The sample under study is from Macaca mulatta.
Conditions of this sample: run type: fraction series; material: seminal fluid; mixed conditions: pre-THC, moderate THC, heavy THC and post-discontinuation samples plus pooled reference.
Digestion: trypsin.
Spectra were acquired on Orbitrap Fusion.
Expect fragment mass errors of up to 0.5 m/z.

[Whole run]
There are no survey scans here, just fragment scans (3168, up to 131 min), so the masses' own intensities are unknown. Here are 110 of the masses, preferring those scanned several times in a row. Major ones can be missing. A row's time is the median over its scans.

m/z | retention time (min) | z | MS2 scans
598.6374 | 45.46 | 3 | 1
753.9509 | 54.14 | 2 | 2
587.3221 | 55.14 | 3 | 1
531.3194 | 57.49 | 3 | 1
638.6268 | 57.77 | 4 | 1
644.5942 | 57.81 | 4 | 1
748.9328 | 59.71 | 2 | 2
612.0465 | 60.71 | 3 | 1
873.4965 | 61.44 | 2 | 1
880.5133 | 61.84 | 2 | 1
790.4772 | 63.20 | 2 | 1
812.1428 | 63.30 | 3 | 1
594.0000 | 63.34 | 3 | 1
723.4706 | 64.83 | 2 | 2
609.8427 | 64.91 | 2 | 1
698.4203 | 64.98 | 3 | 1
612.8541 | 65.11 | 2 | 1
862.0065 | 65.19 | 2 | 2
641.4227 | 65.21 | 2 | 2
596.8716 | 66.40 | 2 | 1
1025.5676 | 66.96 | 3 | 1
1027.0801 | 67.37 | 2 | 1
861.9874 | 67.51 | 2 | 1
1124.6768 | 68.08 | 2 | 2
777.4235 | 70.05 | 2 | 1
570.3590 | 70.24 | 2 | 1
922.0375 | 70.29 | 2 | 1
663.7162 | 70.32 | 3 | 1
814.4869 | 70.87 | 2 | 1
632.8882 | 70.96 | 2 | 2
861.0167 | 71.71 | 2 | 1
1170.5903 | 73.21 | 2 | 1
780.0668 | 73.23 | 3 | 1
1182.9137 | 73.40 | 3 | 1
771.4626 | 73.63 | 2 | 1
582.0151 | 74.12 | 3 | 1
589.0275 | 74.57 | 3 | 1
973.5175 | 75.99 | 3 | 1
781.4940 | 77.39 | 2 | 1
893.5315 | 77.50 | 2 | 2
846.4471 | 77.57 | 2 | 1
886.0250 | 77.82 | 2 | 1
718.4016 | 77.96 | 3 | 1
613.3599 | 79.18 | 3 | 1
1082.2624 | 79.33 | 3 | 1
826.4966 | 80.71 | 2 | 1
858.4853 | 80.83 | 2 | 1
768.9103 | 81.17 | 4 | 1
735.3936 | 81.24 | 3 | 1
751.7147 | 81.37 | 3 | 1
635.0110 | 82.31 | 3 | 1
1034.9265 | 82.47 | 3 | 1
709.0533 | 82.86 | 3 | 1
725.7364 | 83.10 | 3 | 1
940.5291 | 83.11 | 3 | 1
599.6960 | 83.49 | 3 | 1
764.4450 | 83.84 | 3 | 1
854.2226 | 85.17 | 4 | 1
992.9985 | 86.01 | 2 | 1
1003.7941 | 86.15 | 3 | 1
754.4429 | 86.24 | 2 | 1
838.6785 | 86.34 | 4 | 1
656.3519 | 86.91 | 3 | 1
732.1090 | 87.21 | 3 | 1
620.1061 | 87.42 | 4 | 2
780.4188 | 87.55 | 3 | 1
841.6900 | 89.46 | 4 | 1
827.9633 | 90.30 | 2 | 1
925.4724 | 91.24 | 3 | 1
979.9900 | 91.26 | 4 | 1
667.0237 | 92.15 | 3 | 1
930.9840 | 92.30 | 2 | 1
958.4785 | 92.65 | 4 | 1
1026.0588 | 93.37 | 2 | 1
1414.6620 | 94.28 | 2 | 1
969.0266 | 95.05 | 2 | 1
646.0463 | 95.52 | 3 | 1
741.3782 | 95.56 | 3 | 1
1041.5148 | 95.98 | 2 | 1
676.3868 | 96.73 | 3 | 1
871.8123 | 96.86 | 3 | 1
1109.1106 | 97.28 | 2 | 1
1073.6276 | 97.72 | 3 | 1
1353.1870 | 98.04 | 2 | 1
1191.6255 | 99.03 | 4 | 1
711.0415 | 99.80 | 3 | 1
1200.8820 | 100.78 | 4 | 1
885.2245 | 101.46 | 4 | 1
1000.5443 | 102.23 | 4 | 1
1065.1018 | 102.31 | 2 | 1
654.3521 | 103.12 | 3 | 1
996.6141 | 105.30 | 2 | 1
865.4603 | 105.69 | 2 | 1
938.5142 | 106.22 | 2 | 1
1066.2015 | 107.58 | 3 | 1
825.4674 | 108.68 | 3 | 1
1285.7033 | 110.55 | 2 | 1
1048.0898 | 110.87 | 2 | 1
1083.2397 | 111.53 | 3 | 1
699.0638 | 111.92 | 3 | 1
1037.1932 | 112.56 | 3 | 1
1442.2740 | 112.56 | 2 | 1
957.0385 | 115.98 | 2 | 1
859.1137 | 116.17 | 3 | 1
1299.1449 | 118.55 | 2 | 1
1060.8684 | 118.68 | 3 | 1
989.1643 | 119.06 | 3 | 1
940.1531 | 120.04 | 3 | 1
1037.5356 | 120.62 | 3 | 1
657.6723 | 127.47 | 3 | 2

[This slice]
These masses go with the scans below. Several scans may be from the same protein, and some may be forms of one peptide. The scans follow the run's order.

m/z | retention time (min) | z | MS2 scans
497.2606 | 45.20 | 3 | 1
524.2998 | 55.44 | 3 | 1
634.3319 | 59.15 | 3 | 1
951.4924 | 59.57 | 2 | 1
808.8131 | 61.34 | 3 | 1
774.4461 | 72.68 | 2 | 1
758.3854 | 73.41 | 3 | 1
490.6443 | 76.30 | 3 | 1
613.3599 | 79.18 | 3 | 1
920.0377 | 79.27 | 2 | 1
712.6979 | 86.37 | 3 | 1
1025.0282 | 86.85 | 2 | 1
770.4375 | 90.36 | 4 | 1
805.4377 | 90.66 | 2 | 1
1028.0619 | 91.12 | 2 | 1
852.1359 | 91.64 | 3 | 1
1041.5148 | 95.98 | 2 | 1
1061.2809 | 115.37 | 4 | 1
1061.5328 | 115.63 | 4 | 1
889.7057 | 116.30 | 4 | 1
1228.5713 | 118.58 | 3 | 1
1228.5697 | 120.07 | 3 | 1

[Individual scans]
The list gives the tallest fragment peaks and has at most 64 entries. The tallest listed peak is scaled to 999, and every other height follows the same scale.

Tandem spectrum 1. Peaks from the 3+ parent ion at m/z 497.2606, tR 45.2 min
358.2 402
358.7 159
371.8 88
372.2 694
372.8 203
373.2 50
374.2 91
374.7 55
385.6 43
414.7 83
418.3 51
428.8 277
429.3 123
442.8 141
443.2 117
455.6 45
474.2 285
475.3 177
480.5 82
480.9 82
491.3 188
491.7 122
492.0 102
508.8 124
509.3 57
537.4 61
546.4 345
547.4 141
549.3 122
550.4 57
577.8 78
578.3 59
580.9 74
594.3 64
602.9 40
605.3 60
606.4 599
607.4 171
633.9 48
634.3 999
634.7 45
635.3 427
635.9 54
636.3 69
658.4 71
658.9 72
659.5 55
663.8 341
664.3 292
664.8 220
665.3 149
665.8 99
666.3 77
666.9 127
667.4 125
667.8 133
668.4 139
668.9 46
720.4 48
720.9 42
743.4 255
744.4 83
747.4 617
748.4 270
Peaks accounted for: y4 at 474.2 | y5 at 634.3 | y6 at 747.4 | y6²⁺ at 374.2 | y7²⁺ at 442.8 | y9³⁺ at 358.2 | b1 at 418.3 | b2 at 549.3 | b3 at 606.4 | b4 at 743.4 | b4²⁺ at 372.2 | b5²⁺ at 428.8 | b6²⁺ at 508.8 | b8²⁺ at 594.3 | b9²⁺ at 658.4 | b2 isotope at 550.4 | b3 isotope at 607.4 | b4 isotope at 744.4 | y6 isotope at 748.4
Top candidate: (tmtpro)-LMGHLC(cam)GNQR
Match confidence: firm, 99%
Lower-ranked matches: none in contention

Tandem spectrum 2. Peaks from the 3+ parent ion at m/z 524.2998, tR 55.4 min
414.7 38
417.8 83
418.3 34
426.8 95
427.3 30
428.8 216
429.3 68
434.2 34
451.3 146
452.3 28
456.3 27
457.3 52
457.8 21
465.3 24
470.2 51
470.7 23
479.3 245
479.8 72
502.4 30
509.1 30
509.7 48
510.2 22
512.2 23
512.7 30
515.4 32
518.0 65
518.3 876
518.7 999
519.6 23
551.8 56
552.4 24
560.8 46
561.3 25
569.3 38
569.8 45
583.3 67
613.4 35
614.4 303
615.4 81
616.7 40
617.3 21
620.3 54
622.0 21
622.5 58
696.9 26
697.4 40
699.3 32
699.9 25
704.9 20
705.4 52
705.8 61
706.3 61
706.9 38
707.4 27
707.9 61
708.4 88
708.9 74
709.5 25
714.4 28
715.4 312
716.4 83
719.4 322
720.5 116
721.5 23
Peaks accounted for: y1 at 451.3 | y2 at 614.4 | y3 at 715.4 | y4²⁺ at 426.8 | b2 at 620.3 | b3 at 719.4 | b4²⁺ at 428.8 | b5²⁺ at 479.3 | y4-H2O²⁺ at 417.8 | p-H2O³⁺ at 518.3 | y1 isotope at 452.3 | y2 isotope at 615.4 | y3 isotope at 716.4 | b3 isotope at 720.5
Top candidate: (tmtpro)-EWVHTYK(tmtpro)
Match confidence: firm, 99%
Lower-ranked matches: none in contention

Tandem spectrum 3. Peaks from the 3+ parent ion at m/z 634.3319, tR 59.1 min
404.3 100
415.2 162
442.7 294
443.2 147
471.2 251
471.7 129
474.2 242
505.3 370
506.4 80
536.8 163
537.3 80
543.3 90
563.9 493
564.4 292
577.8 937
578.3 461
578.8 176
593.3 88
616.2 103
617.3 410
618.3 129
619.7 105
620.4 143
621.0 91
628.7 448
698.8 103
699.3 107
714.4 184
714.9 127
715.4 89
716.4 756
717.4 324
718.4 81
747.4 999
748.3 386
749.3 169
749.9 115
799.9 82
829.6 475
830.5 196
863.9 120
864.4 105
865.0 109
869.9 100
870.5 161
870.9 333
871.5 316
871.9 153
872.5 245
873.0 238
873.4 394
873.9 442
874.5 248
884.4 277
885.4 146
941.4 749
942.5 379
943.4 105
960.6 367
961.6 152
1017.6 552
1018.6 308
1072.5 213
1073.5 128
Compared with scan 1, the neutral mass is about 411.21 Da heavier. Recurring here: scan 1's y4, y6 and y7²⁺. Shifted by that mass, divided by the ion's charge: that scan's b1 to 829.6 (b5 here), b2 to 960.6 (b6 here), b3 to 1017.6 (b7 here), b4²⁺ to 577.8 (b8²⁺ here), b6²⁺ to 714.4 (b10²⁺ here).
Peaks accounted for: y4 at 474.2 | y6 at 747.4 | y7 at 884.4 | y7²⁺ at 442.7 | y8 at 941.4 | y8²⁺ at 471.2 | y9 at 1072.5 | y9²⁺ at 536.8 | y10²⁺ at 593.3 | y12²⁺ at 698.8 | b1 at 404.3 | b2 at 505.3 | b4 at 716.4 | b5 at 829.6 | b6 at 960.6 | b7 at 1017.6 | b8²⁺ at 577.8 | b10²⁺ at 714.4 | b12²⁺ at 799.9 | b13²⁺ at 863.9 | y5-H2O at 616.2 | p-H2O³⁺ at 628.7 | b2 isotope at 506.4 | b4 isotope at 717.4 | y6 isotope at 748.3 | b5 isotope at 830.5 | y7 isotope at 885.4 | y8 isotope at 942.5 | b6 isotope at 961.6 | b7 isotope at 1018.6 | y9 isotope at 1073.5
Top candidate: (tmtpro)-VTPNLMGHLC(cam)GNQR
Match confidence: firm, 99%
Lower-ranked matches: none in contention

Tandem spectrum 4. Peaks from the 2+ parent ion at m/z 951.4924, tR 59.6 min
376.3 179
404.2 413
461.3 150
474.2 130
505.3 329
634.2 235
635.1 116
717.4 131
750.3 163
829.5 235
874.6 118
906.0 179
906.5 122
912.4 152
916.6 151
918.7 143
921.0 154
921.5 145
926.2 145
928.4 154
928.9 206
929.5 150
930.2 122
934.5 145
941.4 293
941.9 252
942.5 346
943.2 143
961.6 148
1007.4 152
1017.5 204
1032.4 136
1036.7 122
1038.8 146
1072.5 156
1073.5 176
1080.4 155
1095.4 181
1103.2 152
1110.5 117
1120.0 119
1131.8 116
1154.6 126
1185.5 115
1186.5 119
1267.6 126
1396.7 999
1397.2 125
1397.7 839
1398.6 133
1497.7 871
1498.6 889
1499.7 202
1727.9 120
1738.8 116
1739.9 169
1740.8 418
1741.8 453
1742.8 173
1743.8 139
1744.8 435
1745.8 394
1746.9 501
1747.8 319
Peaks accounted for: y4 at 474.2 | y5 at 634.2 | y8 at 941.4 | y9 at 1072.5 | y10 at 1185.5 | y12 at 1396.7 | y13 at 1497.7 | b1 at 404.2 | b2 at 505.3 | b5 at 829.5 | b7 at 1017.5 | b8 at 1154.6 | b9 at 1267.6 | a1 at 376.3 | p-H2O²⁺ at 941.9 | y5 isotope at 635.1 | y13 isotope at 1498.6
Top candidate: (tmtpro)-VTPNLMGHLC(cam)GNQR via the M+1 peak
Match confidence: firm, 98%
Lower-ranked matches: none in contention

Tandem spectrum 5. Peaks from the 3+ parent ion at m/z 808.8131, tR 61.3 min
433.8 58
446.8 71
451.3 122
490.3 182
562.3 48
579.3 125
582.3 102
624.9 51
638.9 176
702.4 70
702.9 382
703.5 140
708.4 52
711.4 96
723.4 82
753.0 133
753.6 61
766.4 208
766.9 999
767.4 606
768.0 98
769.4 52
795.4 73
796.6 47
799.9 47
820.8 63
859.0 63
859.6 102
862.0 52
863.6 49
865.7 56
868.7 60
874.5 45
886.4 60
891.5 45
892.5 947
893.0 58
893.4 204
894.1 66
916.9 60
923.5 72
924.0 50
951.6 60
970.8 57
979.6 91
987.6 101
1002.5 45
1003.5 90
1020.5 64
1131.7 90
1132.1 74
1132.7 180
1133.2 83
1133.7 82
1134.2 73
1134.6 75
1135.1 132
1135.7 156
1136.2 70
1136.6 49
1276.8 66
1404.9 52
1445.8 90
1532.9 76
Peaks accounted for: y1 at 451.3 | y2 at 579.3 | y3 at 708.4 | y4 at 795.4 | y5 at 892.5 | y5²⁺ at 446.8 | y6 at 1020.5 | y10 at 1445.8 | y10²⁺ at 723.4 | b2²⁺ at 433.8 | b3 at 979.6 | b3²⁺ at 490.3 | b5²⁺ at 582.3 | b6 at 1276.8 | b6²⁺ at 638.9 | b7 at 1404.9 | b7²⁺ at 702.9 | b8 at 1532.9 | b8²⁺ at 766.9 | b10²⁺ at 859.0 | b11²⁺ at 923.5 | b12²⁺ at 987.6 | y2-NH3 at 562.3 | y5-H2O at 874.5 | y6-H2O at 1002.5 | y6-NH3 at 1003.5 | a3 at 951.6 | a5 at 1135.7 | y4 isotope at 796.6
Top candidate: (tmtpro)-K(tmtpro)ELPSLQQPSEQK(tmtpro)
Match confidence: firm, 99%
Lower-ranked matches: none in contention

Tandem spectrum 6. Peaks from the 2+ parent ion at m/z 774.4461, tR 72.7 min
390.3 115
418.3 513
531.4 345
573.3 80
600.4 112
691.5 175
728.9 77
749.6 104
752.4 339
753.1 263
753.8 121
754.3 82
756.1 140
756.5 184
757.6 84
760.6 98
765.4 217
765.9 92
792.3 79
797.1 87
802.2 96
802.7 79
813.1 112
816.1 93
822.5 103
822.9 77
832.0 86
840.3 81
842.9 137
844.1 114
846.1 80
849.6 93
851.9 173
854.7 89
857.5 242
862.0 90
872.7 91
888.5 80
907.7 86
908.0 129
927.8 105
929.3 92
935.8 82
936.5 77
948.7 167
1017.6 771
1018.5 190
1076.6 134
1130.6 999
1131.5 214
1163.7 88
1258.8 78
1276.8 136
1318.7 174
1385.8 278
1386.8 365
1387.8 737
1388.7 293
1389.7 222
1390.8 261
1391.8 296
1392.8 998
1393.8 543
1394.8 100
Peaks accounted for: y5 at 600.4 | y7 at 756.5 | y8 at 857.5 | y9 at 1017.6 | y10 at 1130.6 | b1 at 418.3 | b2 at 531.4 | b3 at 691.5 | b5 at 849.6 | b6 at 948.7 | b7 at 1076.6 | b8 at 1163.7 | b9 at 1276.8 | b9-H2O at 1258.8 | a1 at 390.3 | p-H2O²⁺ at 765.4 | y7 isotope at 757.6 | y9 isotope at 1018.5 | y10 isotope at 1131.5
Top candidate: (tmtpro)-LIC(cam)TGVQSLPR
Match confidence: firm, 99%
Lower-ranked matches: none in contention

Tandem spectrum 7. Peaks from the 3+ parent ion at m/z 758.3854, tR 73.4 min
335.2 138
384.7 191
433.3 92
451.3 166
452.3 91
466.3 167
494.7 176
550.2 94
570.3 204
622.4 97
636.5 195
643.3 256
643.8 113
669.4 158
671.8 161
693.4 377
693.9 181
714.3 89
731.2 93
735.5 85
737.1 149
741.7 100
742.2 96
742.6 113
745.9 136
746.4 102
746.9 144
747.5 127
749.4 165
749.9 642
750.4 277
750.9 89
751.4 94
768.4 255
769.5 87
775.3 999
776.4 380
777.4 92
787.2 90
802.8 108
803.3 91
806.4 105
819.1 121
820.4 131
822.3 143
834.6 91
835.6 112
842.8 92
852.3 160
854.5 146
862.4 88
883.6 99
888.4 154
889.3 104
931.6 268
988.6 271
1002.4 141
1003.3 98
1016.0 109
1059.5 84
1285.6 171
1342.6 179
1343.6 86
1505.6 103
Peaks accounted for: y5 at 550.2 | y7 at 775.3 | y8 at 888.4 | y9 at 1002.4 | y11 at 1285.6 | y11²⁺ at 643.3 | y12 at 1342.6 | y12²⁺ at 671.8 | y13 at 1505.6 | y14²⁺ at 802.8 | y15²⁺ at 852.3 | b1 at 433.3 | b2 at 570.3 | b3 at 669.4 | b3²⁺ at 335.2 | b4 at 768.4 | b4²⁺ at 384.7 | b5 at 931.6 | b5²⁺ at 466.3 | b6 at 988.6 | b6²⁺ at 494.7 | b8²⁺ at 636.5 | b9²⁺ at 693.4 | b10²⁺ at 749.9 | b12²⁺ at 862.4 | b15²⁺ at 1016.0 | b16²⁺ at 1059.5 | b4 isotope at 769.5 | y7 isotope at 776.4 | y8 isotope at 889.3 | y9 isotope at 1003.3 | y12 isotope at 1343.6
Top candidate: (tmtpro)-QHVVYGPWNLPQSGYSH
Match confidence: firm, 99%
Lower-ranked matches: none in contention

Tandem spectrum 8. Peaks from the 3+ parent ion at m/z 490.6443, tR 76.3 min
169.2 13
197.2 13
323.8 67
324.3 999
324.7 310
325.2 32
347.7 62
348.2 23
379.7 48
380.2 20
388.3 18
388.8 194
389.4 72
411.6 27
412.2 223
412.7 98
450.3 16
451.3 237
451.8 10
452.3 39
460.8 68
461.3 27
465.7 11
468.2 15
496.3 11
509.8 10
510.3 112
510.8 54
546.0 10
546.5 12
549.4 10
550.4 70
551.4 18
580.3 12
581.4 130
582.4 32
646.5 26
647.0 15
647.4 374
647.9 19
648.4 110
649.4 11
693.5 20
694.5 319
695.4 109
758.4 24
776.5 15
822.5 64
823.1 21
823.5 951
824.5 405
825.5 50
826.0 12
Peaks accounted for: y1 at 451.3 | y2 at 550.4 | y3 at 647.4 | y3²⁺ at 324.3 | y4 at 776.5 | y4²⁺ at 388.8 | b2 at 581.4 | b3 at 694.5 | b4 at 823.5 | b4²⁺ at 412.2 | b5²⁺ at 460.8 | b6²⁺ at 510.3 | y4-H2O²⁺ at 379.7 | y2 isotope at 551.4 | b2 isotope at 582.4 | b3 isotope at 695.4 | b4 isotope at 824.5
Top candidate: (tmtpro)-YLIEPVK(tmtpro)
Match confidence: firm, 99%
Lower-ranked matches: none in contention

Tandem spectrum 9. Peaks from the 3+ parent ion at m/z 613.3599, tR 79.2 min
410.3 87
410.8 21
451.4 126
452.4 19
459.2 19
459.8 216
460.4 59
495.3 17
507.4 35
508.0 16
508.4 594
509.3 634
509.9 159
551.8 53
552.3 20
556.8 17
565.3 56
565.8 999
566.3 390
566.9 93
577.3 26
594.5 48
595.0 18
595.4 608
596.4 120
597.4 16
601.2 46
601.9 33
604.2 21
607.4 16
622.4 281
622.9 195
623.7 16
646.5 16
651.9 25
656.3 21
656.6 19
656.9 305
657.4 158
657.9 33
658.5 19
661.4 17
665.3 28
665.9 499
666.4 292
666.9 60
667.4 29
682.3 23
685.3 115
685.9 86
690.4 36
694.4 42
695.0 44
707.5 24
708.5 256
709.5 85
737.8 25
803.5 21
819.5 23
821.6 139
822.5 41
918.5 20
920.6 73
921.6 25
Peaks accounted for: y1 at 451.4 | y2 at 508.4 | y3 at 595.4 | y4 at 708.5 | y5 at 821.6 | y6 at 920.6 | b3 at 682.3 | b4 at 819.5 | b4²⁺ at 410.3 | b5 at 918.5 | b5²⁺ at 459.8 | b6²⁺ at 509.3 | b7²⁺ at 565.8 | b8²⁺ at 622.4 | b9²⁺ at 665.9 | b10²⁺ at 694.4 | y5-H2O at 803.5 | b9-H2O²⁺ at 656.9 | b10-H2O²⁺ at 685.3 | y1 isotope at 452.4 | y3 isotope at 596.4 | y4 isotope at 709.5 | y5 isotope at 822.5 | y6 isotope at 921.6
Top candidate: (tmtpro)-DFDHVVLLSGK(tmtpro)
Match confidence: firm, 99%
Lower-ranked matches: none in contention

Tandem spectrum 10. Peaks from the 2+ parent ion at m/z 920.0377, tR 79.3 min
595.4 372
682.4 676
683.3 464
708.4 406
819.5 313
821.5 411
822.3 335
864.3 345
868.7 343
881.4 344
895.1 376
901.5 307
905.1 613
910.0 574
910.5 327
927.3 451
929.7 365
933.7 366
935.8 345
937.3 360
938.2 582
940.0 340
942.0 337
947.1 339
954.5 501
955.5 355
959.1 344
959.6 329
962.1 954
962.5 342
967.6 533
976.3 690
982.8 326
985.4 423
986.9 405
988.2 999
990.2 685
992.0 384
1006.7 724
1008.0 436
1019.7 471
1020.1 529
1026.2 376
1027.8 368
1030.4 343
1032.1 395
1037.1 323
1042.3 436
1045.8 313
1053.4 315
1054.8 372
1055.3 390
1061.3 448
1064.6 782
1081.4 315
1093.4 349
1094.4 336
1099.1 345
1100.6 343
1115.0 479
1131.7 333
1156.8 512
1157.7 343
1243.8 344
Peaks accounted for: y3 at 595.4 | y4 at 708.4 | y5 at 821.5 | y7 at 1019.7 | y8 at 1156.8 | b3 at 682.4 | b4 at 819.5 | b8 at 1243.8 | p-H2O²⁺ at 910.5 | y8 isotope at 1157.7
Top candidate: (tmtpro)-DFDHVVLLSGK(tmtpro) via the M+1 peak
Match confidence: tentative, 55%
Lower-ranked matches: none in contention

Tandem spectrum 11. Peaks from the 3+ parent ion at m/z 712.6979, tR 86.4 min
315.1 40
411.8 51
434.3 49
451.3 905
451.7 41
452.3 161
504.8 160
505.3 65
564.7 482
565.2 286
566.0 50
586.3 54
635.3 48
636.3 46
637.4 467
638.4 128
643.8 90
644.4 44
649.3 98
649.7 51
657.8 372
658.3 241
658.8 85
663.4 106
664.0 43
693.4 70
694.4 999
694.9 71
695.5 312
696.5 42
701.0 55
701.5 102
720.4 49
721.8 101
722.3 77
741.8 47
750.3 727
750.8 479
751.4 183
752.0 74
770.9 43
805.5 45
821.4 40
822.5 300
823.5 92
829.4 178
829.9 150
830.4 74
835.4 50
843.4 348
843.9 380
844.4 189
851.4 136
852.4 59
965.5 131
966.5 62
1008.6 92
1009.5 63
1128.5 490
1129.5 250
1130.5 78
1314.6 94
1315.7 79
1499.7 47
Peaks accounted for: y1 at 451.3 | y2 at 637.4 | y3 at 694.4 | y4 at 822.5 | y4²⁺ at 411.8 | y5 at 1008.6 | y5²⁺ at 504.8 | y6²⁺ at 586.3 | b1 at 434.3 | b3 at 663.4 | b4 at 720.4 | b5 at 851.4 | b6 at 965.5 | b7 at 1128.5 | b7²⁺ at 564.7 | b8 at 1314.6 | b8²⁺ at 657.8 | b9²⁺ at 721.8 | b10 at 1499.7 | b10²⁺ at 750.3 | b11²⁺ at 843.9 | y4-NH3 at 805.5 | y2 isotope at 638.4 | b5 isotope at 852.4 | b6 isotope at 966.5 | y5 isotope at 1009.5 | b7 isotope at 1129.5 | b8 isotope at 1315.7
Top candidate: (tmtpro)-ETQGMNYWQGWK(tmtpro)
Match confidence: firm, 99%
Lower-ranked matches: none in contention

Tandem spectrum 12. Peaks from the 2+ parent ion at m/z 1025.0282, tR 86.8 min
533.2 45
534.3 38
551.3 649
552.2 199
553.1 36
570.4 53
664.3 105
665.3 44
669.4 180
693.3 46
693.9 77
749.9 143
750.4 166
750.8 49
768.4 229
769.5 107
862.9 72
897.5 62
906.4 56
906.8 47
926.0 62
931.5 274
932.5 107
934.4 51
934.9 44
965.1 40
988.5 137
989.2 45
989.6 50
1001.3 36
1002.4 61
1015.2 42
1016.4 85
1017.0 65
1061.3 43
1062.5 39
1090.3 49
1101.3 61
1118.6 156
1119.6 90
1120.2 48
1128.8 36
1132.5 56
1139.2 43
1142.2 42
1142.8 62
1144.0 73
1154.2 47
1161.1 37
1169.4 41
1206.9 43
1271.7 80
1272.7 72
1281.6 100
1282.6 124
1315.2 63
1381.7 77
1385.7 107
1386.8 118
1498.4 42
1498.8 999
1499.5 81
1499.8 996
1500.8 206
Against scan 7, this peptide measures about 224.09 Da lighter. The peaks in common include that scan's b2, b3, b4, b5, b6 and b10²⁺. Moved by the same mass: scan 7's y7 to 551.3 (y5 here), y8 to 664.3 (y6 here), y12 to 1118.6 (y10 here), y13 to 1281.6 (y11 here).
Peaks accounted for: y5 at 551.3 | y6 at 664.3 | y10 at 1118.6 | y11 at 1281.6 | b2 at 570.4 | b3 at 669.4 | b4 at 768.4 | b5 at 931.5 | b6 at 988.5 | b8 at 1271.7 | b9 at 1385.7 | b10 at 1498.8 | b10²⁺ at 749.9 | y5-H2O at 533.2 | b4-H2O at 750.4 | y6 isotope at 665.3 | b4 isotope at 769.5 | b5 isotope at 932.5 | y10 isotope at 1119.6 | b8 isotope at 1272.7
Top candidate: (tmtpro)-QHVVYGPWNLPQSGY
Match confidence: firm, 99%
Lower-ranked matches: none in contention

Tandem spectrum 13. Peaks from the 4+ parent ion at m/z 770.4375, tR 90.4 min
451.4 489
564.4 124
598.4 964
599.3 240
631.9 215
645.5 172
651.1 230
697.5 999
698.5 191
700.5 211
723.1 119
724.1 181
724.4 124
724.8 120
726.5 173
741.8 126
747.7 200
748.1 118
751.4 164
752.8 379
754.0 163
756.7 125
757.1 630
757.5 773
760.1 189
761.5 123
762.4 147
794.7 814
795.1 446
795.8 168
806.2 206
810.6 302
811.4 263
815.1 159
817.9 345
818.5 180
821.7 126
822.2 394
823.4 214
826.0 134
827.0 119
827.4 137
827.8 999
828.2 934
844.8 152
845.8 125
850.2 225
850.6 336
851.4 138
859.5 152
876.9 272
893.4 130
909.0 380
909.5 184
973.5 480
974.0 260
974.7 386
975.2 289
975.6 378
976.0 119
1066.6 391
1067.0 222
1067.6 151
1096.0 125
Peaks accounted for: y1 at 451.4 | y2 at 598.4 | y3 at 697.5 | y4 at 810.6 | y14³⁺ at 752.8 | b7²⁺ at 726.5 | b10²⁺ at 909.0 | b11²⁺ at 973.5 | b13²⁺ at 1066.6 | b15³⁺ at 795.1 | y2 isotope at 599.3 | y3 isotope at 698.5
Top candidate: (tmtpro)-YLIEPVK(tmtpro)YSDEGEHLVFK(tmtpro)
Match confidence: firm, 99%
Lower-ranked matches: none in contention

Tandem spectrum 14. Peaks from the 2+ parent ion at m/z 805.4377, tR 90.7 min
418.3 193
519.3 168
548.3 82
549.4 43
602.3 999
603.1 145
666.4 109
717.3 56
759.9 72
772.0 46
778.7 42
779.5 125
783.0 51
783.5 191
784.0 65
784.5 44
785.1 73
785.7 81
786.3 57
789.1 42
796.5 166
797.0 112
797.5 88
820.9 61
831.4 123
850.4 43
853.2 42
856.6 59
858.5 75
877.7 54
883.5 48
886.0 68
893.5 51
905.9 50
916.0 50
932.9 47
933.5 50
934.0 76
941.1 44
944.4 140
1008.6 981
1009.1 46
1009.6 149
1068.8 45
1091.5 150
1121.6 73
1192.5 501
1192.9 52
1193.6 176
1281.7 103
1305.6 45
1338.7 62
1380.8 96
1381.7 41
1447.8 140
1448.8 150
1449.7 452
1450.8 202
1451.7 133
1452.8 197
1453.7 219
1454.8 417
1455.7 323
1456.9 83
Peaks accounted for: y5 at 602.3 | y6 at 717.3 | y7 at 831.4 | y8 at 944.4 | y9 at 1091.5 | y10 at 1192.5 | b1 at 418.3 | b2 at 519.3 | b3 at 666.4 | b4 at 779.5 | b5 at 893.5 | b6 at 1008.6 | b7 at 1121.6 | b8 at 1281.7 | b9 at 1338.7 | p-H2O²⁺ at 796.5
Top candidate: (tmtpro)-LTFINDLC(cam)GPR
Match confidence: firm, 99%
Lower-ranked matches: none in contention

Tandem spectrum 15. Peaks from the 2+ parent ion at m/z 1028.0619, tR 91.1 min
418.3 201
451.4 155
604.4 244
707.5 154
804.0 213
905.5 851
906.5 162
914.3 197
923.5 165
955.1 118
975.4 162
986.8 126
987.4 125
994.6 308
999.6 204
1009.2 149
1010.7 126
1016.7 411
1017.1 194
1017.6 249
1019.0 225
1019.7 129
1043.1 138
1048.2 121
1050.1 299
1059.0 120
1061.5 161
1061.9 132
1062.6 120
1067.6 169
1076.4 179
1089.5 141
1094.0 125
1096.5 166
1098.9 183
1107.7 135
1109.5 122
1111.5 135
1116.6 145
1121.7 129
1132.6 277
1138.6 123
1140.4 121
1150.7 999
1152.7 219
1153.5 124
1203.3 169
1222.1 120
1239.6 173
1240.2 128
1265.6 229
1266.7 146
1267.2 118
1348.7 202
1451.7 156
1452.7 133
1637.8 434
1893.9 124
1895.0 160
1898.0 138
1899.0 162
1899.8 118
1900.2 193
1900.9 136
Peaks accounted for: y1 at 451.4 | y3 at 707.5 | y5 at 923.5 | y6 at 994.6 | y8 at 1150.7 | y9 at 1265.6 | y10 at 1451.7 | y11 at 1637.8 | b1 at 418.3 | b2 at 604.4 | b4 at 905.5 | b6 at 1061.5 | b7 at 1132.6 | b9 at 1348.7 | p-H2O²⁺ at 1019.0 | y9 isotope at 1266.7 | y10 isotope at 1452.7
Top candidate: (tmtpro)-LWWDGVASEQQK(tmtpro)
Match confidence: firm, 99%
Lower-ranked matches: none in contention

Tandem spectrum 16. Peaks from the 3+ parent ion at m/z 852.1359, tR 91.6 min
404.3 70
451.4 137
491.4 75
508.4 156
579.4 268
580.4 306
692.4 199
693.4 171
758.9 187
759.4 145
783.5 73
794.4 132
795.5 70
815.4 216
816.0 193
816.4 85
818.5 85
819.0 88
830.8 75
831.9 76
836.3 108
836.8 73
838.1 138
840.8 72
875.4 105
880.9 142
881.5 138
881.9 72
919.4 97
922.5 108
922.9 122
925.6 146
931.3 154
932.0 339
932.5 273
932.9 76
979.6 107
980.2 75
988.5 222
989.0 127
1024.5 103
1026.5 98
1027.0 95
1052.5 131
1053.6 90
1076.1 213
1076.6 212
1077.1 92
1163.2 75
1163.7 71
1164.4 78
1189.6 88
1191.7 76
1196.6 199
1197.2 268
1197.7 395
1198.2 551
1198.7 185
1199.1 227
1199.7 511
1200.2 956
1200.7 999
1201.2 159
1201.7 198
Peaks accounted for: y1 at 451.4 | y2 at 580.4 | y4 at 794.4 | y5 at 925.6 | b3²⁺ at 491.4 | b7²⁺ at 758.9 | b8²⁺ at 815.4 | b9²⁺ at 880.9 | b10²⁺ at 932.0 | b11²⁺ at 988.5 | b12²⁺ at 1052.5 | y4 isotope at 795.5
Top candidate: (tmtpro)-K(tmtpro)EDEGWYLMTLEK(tmtpro)
Match confidence: firm, 99%
Lower-ranked matches: none in contention

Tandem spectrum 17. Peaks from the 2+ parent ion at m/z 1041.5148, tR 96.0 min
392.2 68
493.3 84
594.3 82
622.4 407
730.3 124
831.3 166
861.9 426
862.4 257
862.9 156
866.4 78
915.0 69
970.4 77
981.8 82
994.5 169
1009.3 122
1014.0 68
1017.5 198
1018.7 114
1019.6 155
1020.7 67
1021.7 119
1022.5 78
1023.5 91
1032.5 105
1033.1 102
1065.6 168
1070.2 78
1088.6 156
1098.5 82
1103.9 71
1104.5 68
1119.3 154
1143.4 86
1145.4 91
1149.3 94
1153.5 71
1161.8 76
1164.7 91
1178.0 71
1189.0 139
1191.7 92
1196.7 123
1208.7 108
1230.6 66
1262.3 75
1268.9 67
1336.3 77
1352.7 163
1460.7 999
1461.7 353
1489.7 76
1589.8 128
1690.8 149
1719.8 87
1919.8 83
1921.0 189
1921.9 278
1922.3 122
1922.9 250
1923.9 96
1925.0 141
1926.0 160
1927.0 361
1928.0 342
Peaks accounted for: y6 at 730.3 | y7 at 831.3 | y8 at 1017.5 | y9 at 1088.6 | y12 at 1460.7 | y13 at 1589.8 | y14 at 1690.8 | b1 at 392.2 | b2 at 493.3 | b3 at 622.4 | b5 at 866.4 | b6 at 994.5 | b7 at 1065.6 | b9 at 1352.7 | b12 at 1719.8 | a3 at 594.3 | p-H2O²⁺ at 1032.5 | y8 isotope at 1018.7 | y12 isotope at 1461.7
Top candidate: (tmtpro)-STEPFQAWTGFYTSR
Match confidence: firm, 99%
Lower-ranked matches: none in contention

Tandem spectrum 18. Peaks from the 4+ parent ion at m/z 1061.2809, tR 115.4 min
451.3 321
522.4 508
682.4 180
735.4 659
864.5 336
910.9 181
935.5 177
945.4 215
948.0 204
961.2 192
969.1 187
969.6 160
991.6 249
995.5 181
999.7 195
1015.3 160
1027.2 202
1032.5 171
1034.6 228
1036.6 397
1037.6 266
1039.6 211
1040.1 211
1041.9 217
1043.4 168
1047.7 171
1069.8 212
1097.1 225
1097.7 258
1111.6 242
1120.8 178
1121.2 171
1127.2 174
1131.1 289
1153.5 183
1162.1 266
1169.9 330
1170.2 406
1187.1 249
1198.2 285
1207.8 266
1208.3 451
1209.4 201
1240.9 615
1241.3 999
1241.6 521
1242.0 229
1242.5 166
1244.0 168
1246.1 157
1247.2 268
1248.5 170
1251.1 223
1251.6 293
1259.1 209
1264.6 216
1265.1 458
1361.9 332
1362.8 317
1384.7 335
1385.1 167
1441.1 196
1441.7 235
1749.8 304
Peaks accounted for: y1 at 451.3 | y2 at 522.4 | y5 at 864.5 | y6 at 935.5 | y7 at 1036.6 | y17²⁺ at 1111.6 | y18²⁺ at 1162.1 | y20²⁺ at 1247.2 | y23²⁺ at 1441.7 | b9 at 1248.5 | b10 at 1361.9 | b13 at 1749.8 | b20²⁺ at 1246.1 | b26³⁺ at 1069.8 | b28³⁺ at 1127.2 | b30³⁺ at 1208.3 | b31³⁺ at 1241.3 | y4 or b4 at 735.4 | b6 or y14²⁺ at 945.4 | b29³⁺ or y29³⁺ at 1169.9 | y22²⁺ or b22²⁺ at 1384.7 | y7 isotope at 1037.6 | b10 isotope at 1362.8
Top candidate: (tmtpro)-IGEMPLTDSILC(cam)DGLTDAFHNYHMGITAENVAK(tmtpro)
Match confidence: firm, 99%
Lower-ranked matches: none in contention

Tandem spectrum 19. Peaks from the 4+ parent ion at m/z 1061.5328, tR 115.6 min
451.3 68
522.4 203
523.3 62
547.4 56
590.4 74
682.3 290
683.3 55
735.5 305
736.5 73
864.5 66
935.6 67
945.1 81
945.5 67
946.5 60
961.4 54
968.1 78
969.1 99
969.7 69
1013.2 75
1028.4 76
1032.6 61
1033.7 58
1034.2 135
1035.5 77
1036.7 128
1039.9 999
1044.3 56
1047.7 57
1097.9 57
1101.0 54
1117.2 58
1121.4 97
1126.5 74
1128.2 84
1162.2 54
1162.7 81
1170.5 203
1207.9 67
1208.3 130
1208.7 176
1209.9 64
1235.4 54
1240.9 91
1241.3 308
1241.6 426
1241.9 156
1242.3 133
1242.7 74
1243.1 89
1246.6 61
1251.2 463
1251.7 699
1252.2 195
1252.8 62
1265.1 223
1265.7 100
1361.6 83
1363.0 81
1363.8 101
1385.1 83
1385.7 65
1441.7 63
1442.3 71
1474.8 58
Peaks accounted for: y1 at 451.3 | y2 at 522.4 | y5 at 864.5 | y6 at 935.6 | y7 at 1036.7 | y14²⁺ at 945.1 | y18²⁺ at 1162.2 | b6 at 945.5 | b10 at 1361.6 | b31³⁺ at 1241.3 | y4 or b4 at 735.5 | y22²⁺ or b22²⁺ at 1385.1 | y2 isotope at 523.3
Top candidate: (tmtpro)-IGEMPLTDSILC(cam)DGLTDAFHNYHMGITAENVAK(tmtpro) via the M+1 peak
Match confidence: tentative, 45%
Lower-ranked matches: (tmtpro)-IGEMPLTDSILC(cam)DGLTDAFHN(deam)YHMGITAENVAK(tmtpro), speculative, 5%
Either deamidation, or the instrument picked a heavier isotope.

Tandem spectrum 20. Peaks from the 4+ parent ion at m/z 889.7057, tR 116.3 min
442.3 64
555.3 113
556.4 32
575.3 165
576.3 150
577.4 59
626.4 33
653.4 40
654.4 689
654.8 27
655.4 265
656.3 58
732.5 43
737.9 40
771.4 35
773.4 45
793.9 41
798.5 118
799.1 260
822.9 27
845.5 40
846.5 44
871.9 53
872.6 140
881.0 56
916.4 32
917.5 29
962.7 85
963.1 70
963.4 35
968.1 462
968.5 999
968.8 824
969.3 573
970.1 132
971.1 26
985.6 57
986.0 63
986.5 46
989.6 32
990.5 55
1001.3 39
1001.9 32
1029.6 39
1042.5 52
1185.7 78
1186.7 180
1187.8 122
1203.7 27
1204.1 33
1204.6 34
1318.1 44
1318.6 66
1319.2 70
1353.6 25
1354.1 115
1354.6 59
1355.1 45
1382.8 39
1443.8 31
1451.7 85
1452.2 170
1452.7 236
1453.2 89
Peaks accounted for: y9 at 1185.7 | y13²⁺ at 822.9 | y19²⁺ at 1203.7 | y21²⁺ at 1318.1 | y22²⁺ at 1354.1 | y24²⁺ at 1451.7 | y24³⁺ at 968.5 | b1 at 442.3 | b2 at 555.3 | b3 at 654.4 | a3 at 626.4 | b2 isotope at 556.4
Top candidate: (tmtpro)-HLVPVANDC(cam)YIVLLDQDTNLMHSIWER
Match confidence: good, 90%
Lower-ranked matches: none in contention

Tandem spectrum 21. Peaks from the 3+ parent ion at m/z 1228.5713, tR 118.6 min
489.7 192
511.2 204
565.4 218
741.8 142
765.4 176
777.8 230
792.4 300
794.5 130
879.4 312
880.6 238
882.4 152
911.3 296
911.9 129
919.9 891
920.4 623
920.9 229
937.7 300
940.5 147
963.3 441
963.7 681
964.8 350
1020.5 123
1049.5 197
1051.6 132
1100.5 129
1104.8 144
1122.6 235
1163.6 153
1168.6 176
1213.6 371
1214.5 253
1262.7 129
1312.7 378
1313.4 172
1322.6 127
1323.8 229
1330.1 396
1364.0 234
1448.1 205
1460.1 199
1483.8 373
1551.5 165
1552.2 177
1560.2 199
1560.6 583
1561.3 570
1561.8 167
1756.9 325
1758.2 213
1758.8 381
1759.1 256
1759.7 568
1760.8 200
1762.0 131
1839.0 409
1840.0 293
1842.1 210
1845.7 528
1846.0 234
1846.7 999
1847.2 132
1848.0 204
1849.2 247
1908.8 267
Peaks accounted for: y4 at 565.4 | y6 at 792.4 | y9 at 1213.6 | y10 at 1312.7 | y15 at 1839.0 | y15²⁺ at 919.9 | y16²⁺ at 963.7 | y24²⁺ at 1460.1 | b6 at 1049.5 | b8 at 1322.6 | b11 at 1758.8 | b12 at 1845.7 | b16²⁺ at 1122.6 | b23²⁺ at 1560.6 | b20-H2O²⁺ at 1364.0 | y9 isotope at 1214.5 | y15 isotope at 1840.0
Top candidate: (tmtpro)-FWQDPALC(cam)C(cam)YLSPGDEQVNC(cam)FNINYLR
Match confidence: good, 90%
Lower-ranked matches: none in contention

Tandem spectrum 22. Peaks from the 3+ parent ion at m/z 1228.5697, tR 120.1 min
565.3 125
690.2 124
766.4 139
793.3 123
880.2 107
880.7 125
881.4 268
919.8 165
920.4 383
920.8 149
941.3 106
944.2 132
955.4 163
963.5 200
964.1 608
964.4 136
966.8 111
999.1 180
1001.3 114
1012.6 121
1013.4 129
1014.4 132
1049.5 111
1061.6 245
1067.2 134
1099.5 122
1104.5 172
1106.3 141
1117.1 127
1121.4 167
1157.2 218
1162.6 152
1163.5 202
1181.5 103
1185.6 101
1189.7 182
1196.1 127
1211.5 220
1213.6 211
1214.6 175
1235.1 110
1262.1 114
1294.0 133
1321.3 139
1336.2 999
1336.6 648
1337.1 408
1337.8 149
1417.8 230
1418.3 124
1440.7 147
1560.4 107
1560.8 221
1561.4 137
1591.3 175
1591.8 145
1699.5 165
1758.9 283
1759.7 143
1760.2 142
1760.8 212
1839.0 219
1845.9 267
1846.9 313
Same precursor as scan 21. Recurring here: that scan's b11, b12, b23²⁺, y4, y9, y15 and y15²⁺.
Peaks accounted for: y4 at 565.3 | y8 at 1099.5 | y9 at 1213.6 | y11 at 1440.7 | y15 at 1839.0 | y15²⁺ at 920.4 | y19²⁺ at 1181.5 | b3 at 766.4 | b4 at 881.4 | b7 at 1162.6 | b11 at 1758.9 | b12 at 1845.9 | b23²⁺ at 1560.4 | y9 isotope at 1214.6 | b12 isotope at 1846.9
Top candidate: (tmtpro)-FWQDPALC(cam)C(cam)YLSPGDEQVNC(cam)FNINYLR
Match confidence: good, 90%
Lower-ranked matches: none in contention

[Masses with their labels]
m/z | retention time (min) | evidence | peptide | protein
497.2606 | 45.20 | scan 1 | (tmtpro)-LMGHLC(cam)GNQR | ECM1
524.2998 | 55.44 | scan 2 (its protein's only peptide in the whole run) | (tmtpro)-EWVHTYK(tmtpro) | PINLYP (rests on one peptide)
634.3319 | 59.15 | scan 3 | (tmtpro)-VTPNLMGHLC(cam)GNQR | ECM1
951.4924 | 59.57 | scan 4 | (tmtpro)-VTPNLMGHLC(cam)GNQR via the M+1 peak | ECM1
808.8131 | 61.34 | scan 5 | (tmtpro)-K(tmtpro)ELPSLQQPSEQK(tmtpro) | ECM1
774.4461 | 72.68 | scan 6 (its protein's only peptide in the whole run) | (tmtpro)-LIC(cam)TGVQSLPR | ADAM1 (rests on one peptide)
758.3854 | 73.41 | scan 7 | (tmtpro)-QHVVYGPWNLPQSGYSH | ECM1
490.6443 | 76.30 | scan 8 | (tmtpro)-YLIEPVK(tmtpro) | ADAM7
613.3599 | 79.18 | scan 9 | (tmtpro)-DFDHVVLLSGK(tmtpro) | ADAM7
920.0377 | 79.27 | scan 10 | (tmtpro)-DFDHVVLLSGK(tmtpro) via the M+1 peak (uncertain) | ADAM7, if the peptide is right
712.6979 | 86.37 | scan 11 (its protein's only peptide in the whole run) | (tmtpro)-ETQGMNYWQGWK(tmtpro) | Glycosyl hydrolases family 22 (GH22) domain-containing protein (A0A1D5Q6U0) (rests on one peptide)
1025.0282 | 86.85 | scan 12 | (tmtpro)-QHVVYGPWNLPQSGY | ECM1
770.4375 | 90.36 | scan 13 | (tmtpro)-YLIEPVK(tmtpro)YSDEGEHLVFK(tmtpro) | ADAM7
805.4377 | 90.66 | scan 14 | (tmtpro)-LTFINDLC(cam)GPR | ECM1
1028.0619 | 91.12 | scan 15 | (tmtpro)-LWWDGVASEQQK(tmtpro) | MAN2B2
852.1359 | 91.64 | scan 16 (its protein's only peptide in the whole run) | (tmtpro)-K(tmtpro)EDEGWYLMTLEK(tmtpro) | SLAMF1 (rests on one peptide)
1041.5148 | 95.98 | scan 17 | (tmtpro)-STEPFQAWTGFYTSR | MAN2B2
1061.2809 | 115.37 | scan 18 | (tmtpro)-IGEMPLTDSILC(cam)DGLTDAFHNYHMGITAENVAK(tmtpro) | ACAT2
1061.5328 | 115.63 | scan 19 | (tmtpro)-IGEMPLTDSILC(cam)DGLTDAFHNYHMGITAENVAK(tmtpro) via the M+1 peak (only a guess) | ACAT2, if the peptide is right
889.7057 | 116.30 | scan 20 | (tmtpro)-HLVPVANDC(cam)YIVLLDQDTNLMHSIWER | MAN2B2
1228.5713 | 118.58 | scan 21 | (tmtpro)-FWQDPALC(cam)C(cam)YLSPGDEQVNC(cam)FNINYLR | ECM1
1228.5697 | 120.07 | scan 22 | (tmtpro)-FWQDPALC(cam)C(cam)YLSPGDEQVNC(cam)FNINYLR | ECM1

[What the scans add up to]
- Scans 1, 3, 4, 5, 7, 12, 14, 21 and 22: 7 peptides of Extracellular matrix protein 1 (ECM1, A0A5K1UPK1). These scans cover residues 142-154, 213-229, 444-457, 493-503 and 506-532 of its 567 residues.
- Scans 8, 9 and 13: 3 peptides of ADAM metallopeptidase domain 7 (ADAM7, A0A5K1VF20). These scans cover residues 140-157 and 284-294 of its 776 residues. Scan 10 may belong here too.
- Scans 15, 17 and 20: 3 peptides of Alpha-mannosidase (MAN2B2, F7GM36). These scans cover residues 110-121, 379-393 and 607-633 of its 1011 residues.